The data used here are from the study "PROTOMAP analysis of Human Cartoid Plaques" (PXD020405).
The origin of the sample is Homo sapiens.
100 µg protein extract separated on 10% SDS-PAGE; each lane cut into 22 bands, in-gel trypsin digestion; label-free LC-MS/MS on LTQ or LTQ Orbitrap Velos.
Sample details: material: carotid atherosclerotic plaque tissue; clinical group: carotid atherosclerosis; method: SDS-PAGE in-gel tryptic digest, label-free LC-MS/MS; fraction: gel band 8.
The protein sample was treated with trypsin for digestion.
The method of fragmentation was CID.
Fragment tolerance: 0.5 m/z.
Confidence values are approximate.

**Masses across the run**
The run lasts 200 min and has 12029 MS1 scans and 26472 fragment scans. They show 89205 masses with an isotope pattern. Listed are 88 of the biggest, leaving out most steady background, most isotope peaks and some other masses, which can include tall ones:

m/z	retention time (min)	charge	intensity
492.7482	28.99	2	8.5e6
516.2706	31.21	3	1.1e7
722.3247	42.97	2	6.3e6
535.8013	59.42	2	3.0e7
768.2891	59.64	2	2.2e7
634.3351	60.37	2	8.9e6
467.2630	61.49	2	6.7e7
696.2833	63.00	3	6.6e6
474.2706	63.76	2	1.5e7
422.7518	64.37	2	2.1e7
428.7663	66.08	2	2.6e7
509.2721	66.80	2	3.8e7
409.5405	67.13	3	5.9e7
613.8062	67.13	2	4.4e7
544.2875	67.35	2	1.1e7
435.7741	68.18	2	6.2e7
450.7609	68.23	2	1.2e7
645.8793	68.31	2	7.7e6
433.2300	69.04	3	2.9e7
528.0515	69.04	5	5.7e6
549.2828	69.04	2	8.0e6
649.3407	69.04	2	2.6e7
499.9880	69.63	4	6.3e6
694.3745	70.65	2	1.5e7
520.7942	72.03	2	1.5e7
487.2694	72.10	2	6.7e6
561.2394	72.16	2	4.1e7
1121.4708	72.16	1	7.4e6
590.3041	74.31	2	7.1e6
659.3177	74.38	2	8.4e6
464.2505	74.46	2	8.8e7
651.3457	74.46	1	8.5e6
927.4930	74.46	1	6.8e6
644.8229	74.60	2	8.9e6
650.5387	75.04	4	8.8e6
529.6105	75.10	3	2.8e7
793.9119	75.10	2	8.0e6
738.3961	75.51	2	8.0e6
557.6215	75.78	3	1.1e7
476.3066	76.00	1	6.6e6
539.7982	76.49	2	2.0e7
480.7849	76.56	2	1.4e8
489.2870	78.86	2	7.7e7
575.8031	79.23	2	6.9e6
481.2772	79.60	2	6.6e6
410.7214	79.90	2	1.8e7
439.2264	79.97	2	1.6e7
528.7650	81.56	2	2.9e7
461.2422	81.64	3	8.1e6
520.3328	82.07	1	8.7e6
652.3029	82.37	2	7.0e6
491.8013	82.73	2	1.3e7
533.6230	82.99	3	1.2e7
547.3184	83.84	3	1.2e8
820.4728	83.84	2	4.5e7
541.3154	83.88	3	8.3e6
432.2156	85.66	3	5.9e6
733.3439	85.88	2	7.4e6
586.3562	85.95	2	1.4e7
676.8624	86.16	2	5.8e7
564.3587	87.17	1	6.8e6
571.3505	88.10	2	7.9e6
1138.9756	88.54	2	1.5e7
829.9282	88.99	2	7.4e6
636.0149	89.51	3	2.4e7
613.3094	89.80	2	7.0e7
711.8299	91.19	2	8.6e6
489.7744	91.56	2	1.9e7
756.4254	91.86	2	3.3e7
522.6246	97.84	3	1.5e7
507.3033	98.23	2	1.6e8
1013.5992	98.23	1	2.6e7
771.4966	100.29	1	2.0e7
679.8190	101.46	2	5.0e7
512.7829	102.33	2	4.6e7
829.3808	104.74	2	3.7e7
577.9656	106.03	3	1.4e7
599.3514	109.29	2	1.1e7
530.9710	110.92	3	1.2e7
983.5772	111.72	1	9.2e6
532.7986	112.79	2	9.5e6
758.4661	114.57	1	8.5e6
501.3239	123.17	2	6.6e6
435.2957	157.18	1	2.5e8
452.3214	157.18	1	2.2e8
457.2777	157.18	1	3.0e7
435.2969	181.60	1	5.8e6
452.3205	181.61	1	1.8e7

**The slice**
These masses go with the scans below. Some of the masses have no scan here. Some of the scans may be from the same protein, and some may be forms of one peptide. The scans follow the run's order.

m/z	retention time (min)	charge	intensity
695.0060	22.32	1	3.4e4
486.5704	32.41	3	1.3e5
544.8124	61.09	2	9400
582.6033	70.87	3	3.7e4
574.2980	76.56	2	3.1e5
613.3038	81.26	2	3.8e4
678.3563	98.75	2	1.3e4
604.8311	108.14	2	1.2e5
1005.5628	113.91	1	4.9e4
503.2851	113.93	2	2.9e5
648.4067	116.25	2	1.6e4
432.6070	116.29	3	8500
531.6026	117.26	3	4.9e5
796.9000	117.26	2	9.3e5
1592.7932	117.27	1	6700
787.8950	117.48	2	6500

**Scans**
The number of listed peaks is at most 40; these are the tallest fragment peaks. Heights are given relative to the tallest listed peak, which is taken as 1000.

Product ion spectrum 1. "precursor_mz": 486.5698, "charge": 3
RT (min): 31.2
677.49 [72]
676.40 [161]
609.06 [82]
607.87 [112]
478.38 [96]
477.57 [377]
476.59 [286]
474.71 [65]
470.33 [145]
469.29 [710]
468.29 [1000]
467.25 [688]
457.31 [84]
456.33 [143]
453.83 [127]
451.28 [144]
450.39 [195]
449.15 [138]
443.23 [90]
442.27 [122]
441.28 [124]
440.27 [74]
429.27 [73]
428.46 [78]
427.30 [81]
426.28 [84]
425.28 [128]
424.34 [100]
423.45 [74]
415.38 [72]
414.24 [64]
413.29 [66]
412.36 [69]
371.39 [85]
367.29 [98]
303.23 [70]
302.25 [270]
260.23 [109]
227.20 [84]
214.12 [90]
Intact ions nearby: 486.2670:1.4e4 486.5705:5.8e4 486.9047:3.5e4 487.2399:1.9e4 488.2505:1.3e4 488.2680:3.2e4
Assigned peaks: 214.12 a2, 449.15 y11^3, 607.87 b10^2
Best match: LKMPDMHVN[Deamidated]M[Oxidation]PK (prob. 70%); LKM[Oxidation]PDMHVN[Deamidated]MPK (prob. 5%)
Protein: Neuroblast differentiation-associated protein AHNAK (AHNAK, Q09666), if the peptide is right

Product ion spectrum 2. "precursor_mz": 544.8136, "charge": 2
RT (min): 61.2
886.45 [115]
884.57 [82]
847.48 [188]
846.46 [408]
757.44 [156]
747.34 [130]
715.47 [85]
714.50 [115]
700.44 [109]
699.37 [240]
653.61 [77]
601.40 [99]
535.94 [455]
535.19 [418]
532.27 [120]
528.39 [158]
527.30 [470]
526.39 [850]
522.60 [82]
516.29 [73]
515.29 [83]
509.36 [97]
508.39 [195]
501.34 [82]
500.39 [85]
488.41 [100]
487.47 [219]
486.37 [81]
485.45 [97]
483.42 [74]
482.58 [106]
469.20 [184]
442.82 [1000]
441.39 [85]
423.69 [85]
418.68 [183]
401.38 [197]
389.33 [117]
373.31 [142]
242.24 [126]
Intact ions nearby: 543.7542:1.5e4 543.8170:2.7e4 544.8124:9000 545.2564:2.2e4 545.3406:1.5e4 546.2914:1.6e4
Assigned peaks: no ion series assigned
Best match: unassigned

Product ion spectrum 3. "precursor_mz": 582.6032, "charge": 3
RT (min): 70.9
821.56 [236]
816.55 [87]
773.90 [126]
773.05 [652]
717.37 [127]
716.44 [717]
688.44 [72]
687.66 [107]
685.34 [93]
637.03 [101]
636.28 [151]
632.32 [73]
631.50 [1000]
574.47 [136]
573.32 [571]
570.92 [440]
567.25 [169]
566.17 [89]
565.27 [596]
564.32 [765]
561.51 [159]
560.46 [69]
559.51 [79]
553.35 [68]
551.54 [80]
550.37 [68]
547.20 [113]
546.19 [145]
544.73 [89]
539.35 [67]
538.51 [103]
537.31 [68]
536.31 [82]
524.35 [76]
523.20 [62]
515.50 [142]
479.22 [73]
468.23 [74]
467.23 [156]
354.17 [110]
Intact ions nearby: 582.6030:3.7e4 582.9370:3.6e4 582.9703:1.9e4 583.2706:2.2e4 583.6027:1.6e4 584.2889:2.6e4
Assigned peaks: 515.50 y9^2, 523.20 y5-H2O, 544.73 y14^3, 636.28 y11^2 or y6-H2O, 716.44 y12^2, 773.05 y13^2, 816.55 y14^2
Best match: NSLC[Carbamidomethyl]IENSC[Propionamide]IAAHDK (prob. 35%)
Protein: Transforming growth factor-beta-induced protein ig-h3 (TGFBI, Q15582), if the peptide is right

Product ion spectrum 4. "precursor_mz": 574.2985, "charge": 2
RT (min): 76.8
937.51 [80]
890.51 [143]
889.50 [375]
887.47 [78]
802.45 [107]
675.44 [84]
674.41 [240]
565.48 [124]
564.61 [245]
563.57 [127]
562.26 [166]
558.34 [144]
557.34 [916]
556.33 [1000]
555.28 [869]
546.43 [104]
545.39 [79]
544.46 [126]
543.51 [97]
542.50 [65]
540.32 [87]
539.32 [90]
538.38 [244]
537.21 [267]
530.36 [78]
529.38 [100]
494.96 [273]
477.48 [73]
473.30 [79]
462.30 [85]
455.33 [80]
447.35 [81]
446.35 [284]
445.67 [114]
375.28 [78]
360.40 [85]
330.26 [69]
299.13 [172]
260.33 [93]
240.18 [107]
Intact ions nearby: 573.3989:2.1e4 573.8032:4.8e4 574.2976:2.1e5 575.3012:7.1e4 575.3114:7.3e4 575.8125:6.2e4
Assigned peaks: 240.18 b3-H2O, 260.33 y2, 375.28 y3, 446.35 y4, 447.35 y4 iso1, 455.33 b5-H2O, 473.30 b5, 494.96 y9^2, 555.28 b6-NH3, 674.41 y6, 675.44 y6 iso1, 802.45 y7, 887.47 b9, 889.50 y8, 890.51 y8 iso1
Best match: ASVSQVEADLK at M+1 (prob. 90%)
Protein: Cytoskeleton-associated protein 4 (CKAP4, Q07065)

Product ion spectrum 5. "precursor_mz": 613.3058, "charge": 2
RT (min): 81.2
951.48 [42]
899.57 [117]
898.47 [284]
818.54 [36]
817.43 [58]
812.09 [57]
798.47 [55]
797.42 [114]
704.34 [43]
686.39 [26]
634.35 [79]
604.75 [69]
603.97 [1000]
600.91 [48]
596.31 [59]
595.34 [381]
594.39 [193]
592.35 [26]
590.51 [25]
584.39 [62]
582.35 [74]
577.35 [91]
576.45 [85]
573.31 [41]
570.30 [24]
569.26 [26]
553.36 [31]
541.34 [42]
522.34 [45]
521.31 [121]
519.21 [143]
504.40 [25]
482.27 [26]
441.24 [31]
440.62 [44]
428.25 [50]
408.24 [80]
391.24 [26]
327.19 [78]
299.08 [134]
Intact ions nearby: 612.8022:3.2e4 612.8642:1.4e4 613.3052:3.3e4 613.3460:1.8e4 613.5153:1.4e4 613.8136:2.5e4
Assigned peaks: 299.08 a2, 327.19 b2, 391.24 y3-NH3, 408.24 y3, 428.25 b3, 521.31 y4, 522.34 y4 iso1, 573.31 b4-H2O, 603.97 precursor-H2O^2, 634.35 y5, 686.39 b5-H2O, 704.34 b5, 797.42 y6, 798.47 y6 iso1, 817.43 b6, 818.54 b6 iso1, 898.47 y7, 899.57 y7 iso1
Best match: YYTYLIM[Oxidation]NK at M+1 (prob. 80%)
Protein: Complement C3 (C3, P01024), if the peptide is right

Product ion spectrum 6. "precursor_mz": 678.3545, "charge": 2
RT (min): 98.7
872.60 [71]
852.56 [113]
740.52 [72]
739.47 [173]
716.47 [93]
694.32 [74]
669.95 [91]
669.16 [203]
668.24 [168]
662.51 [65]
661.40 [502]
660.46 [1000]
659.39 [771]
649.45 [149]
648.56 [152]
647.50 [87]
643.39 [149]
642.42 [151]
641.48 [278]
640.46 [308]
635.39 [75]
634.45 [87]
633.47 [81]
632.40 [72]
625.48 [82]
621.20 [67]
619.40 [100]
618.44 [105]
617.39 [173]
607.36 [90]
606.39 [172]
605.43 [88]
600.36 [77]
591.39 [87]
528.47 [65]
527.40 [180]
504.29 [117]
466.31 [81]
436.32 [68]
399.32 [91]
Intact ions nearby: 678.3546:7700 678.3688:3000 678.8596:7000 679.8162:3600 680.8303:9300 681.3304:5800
Assigned peaks: 399.32 y3, 504.29 b4, 527.40 y4, 528.47 y4 iso1, 600.36 b5-NH3, 617.39 b5, 621.20 y10^2, 640.46 y5, 716.47 b6, 739.47 y6, 740.52 y6 iso1, 852.56 y7
Best match: [Formyl]-SPYQLVLQHSR (prob. 60%); S[Formyl]PYQLVLQHSR (prob. 25%)
Protein: Transforming growth factor-beta-induced protein ig-h3 (TGFBI, Q15582)

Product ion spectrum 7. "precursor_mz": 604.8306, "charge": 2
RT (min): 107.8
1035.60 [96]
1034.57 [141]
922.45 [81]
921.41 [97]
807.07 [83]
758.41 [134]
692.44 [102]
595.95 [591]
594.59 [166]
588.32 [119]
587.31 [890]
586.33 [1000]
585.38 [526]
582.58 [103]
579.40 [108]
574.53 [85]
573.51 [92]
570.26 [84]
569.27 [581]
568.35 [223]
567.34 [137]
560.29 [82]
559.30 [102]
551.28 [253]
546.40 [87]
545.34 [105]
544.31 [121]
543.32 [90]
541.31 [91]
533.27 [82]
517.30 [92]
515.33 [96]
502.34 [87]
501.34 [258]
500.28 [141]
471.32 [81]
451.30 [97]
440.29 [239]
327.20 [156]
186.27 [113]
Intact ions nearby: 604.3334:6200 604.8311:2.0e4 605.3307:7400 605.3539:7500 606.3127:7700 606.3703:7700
Assigned peaks: no ion series assigned
Best match: no peptide assigned

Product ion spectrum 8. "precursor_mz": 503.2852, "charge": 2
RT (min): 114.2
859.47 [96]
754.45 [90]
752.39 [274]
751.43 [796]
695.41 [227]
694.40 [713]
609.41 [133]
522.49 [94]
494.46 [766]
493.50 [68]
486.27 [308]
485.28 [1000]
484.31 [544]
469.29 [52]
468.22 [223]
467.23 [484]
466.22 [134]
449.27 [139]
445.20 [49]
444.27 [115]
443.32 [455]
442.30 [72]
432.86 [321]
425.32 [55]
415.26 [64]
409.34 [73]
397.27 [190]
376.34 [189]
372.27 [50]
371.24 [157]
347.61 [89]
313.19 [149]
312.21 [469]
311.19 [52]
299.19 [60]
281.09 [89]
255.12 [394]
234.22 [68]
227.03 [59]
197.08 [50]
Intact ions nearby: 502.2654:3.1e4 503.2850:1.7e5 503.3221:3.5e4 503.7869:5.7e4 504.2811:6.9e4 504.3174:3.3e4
Assigned peaks: 234.22 y2, 255.12 b2, 299.19 y5^2, 312.21 b3, 347.61 y6^2, 376.34 y7^2, 397.27 y3, 409.34 b4, 432.86 y8^2, 466.22 y4-H2O, 467.23 y4-NH3, 484.31 y4, 494.46 precursor-H2O^2, 522.49 b5, 609.41 b6, 694.40 y6, 695.41 y6 iso1, 751.43 y7, 752.39 y7 iso1, 754.45 b7-H2O, 859.47 b8
Best match: [Formyl]-ILGPLSYSK (prob. 90%)
Protein: Lumican (LUM, P51884)

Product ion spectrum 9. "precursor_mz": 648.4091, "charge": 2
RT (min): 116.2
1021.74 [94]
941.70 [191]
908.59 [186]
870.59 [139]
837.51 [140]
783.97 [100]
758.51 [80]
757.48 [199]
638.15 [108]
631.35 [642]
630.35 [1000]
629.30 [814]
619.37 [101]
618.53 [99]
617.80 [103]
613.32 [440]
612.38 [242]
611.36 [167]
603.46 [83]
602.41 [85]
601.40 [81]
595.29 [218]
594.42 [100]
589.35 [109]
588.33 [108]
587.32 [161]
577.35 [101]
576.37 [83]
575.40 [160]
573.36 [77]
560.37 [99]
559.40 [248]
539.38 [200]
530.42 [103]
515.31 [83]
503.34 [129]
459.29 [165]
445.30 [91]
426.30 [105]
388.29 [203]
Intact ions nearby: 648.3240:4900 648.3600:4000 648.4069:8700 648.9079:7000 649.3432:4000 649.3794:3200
Assigned peaks: 388.29 y3, 426.30 b5, 459.29 y4, 530.42 y5, 539.38 b6, 757.48 y7, 758.51 y7 iso1, 837.51 b9, 870.59 y8, 908.59 b10, 941.70 y9, 1021.74 b11
Best match: LAAVALINAAIQK (prob. 99%)
Protein: Ras GTPase-activating-like protein IQGAP1 (IQGAP1, P46940)

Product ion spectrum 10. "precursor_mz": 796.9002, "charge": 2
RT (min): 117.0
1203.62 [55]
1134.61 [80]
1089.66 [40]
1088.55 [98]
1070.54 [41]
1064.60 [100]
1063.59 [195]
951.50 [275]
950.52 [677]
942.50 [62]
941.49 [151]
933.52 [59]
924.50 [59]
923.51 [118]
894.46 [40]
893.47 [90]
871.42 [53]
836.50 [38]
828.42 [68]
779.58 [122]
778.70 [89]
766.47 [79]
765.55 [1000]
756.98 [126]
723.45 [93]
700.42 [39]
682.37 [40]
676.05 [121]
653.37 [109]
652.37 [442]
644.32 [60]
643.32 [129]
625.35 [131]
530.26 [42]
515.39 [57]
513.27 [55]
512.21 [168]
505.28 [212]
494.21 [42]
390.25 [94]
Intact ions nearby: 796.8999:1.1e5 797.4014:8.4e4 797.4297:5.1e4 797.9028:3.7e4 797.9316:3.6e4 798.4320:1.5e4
Assigned peaks: 390.25 y3, 505.28 y4, 512.21 b5-H2O, 530.26 b5, 625.35 b6-H2O, 643.32 b6, 644.32 b6 iso1, 652.37 y5, 653.37 y5 iso1, 676.05 y12^2, 682.37 b7-H2O, 700.42 b7, 723.45 y13-H2O^2, 765.55 y6, 766.47 y6 iso1, 828.42 b8, 893.47 y7, 894.46 y7 iso1, 923.51 b9-H2O, 933.52 y8-NH3, 941.49 b9, 942.50 b9 iso1, 950.52 y8, 951.50 y8 iso1, 1063.59 y9, 1064.60 y9 iso1, 1070.54 b10-H2O, 1088.55 b10, 1089.66 b10 iso1, 1134.61 y10, 1203.62 b11
Best match: ELSEALGQIFDSQR (prob. 99%)
Protein: Galectin-3-binding protein (LGALS3BP, Q08380)

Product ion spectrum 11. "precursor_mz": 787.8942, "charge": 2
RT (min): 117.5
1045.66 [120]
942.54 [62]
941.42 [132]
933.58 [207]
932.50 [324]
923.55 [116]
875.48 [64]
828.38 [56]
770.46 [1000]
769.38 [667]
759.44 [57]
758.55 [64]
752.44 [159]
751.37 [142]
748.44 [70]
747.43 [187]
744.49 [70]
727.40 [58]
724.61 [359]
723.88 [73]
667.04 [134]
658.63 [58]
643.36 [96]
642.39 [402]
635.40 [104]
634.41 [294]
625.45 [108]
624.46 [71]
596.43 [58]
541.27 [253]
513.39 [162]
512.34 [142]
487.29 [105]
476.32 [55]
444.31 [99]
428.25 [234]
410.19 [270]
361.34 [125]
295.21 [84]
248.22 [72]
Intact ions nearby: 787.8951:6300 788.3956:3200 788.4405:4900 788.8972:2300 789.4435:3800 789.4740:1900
Relative to scan 10, the neutral mass is about 18.01 Da lighter. The peaks in common include scan 10's b6, b8 and b9. Shifted by that mass: scan 10's y4 to 487.29, y5 to 634.41, y6 to 747.43, y7 to 875.48, y8 to 932.50.
Assigned peaks: 487.29 y4, 512.34 b5-H2O, 625.45 b6-H2O, 634.41 y5, 635.40 y5 iso1, 643.36 b6, 667.04 y12^2, 747.43 y6, 748.44 y6 iso1, 828.38 b8, 875.48 y7, 923.55 b9-H2O, 932.50 y8, 933.58 y8 iso1, 941.42 b9, 942.54 b9 iso1, 1045.66 y9
Best match: ELSEALGQIFD[Dehydrated]SQR (prob. 65%); ELSEALGQIFDS[Dehydrated]QR (prob. 20%)
Protein: Galectin-3-binding protein (LGALS3BP, Q08380)

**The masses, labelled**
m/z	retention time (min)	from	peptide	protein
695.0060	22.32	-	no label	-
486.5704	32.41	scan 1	LKMPDMHVN[Deamidated]M[Oxidation]PK (uncertain)	AHNAK, if the peptide is right
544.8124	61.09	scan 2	no label	-
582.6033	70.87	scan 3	NSLC[Carbamidomethyl]IENSC[Propionamide]IAAHDK (only a guess)	TGFBI, if the peptide is right
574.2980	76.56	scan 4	ASVSQVEADLK at M+1	CKAP4
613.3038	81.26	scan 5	YYTYLIM[Oxidation]NK at M+1 (uncertain)	C3, if the peptide is right
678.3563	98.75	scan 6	[Formyl]-SPYQLVLQHSR (site uncertain)	TGFBI
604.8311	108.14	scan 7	no label	-
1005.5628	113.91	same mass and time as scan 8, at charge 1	[Formyl]-ILGPLSYSK	LUM
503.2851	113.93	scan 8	[Formyl]-ILGPLSYSK	LUM
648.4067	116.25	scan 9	LAAVALINAAIQK	IQGAP1
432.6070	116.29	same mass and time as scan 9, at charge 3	LAAVALINAAIQK	IQGAP1
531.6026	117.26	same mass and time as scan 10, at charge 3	ELSEALGQIFDSQR	LGALS3BP
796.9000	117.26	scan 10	ELSEALGQIFDSQR	LGALS3BP
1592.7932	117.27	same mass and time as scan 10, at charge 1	ELSEALGQIFDSQR	LGALS3BP
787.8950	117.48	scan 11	ELSEALGQIFD[Dehydrated]SQR (site uncertain)	LGALS3BP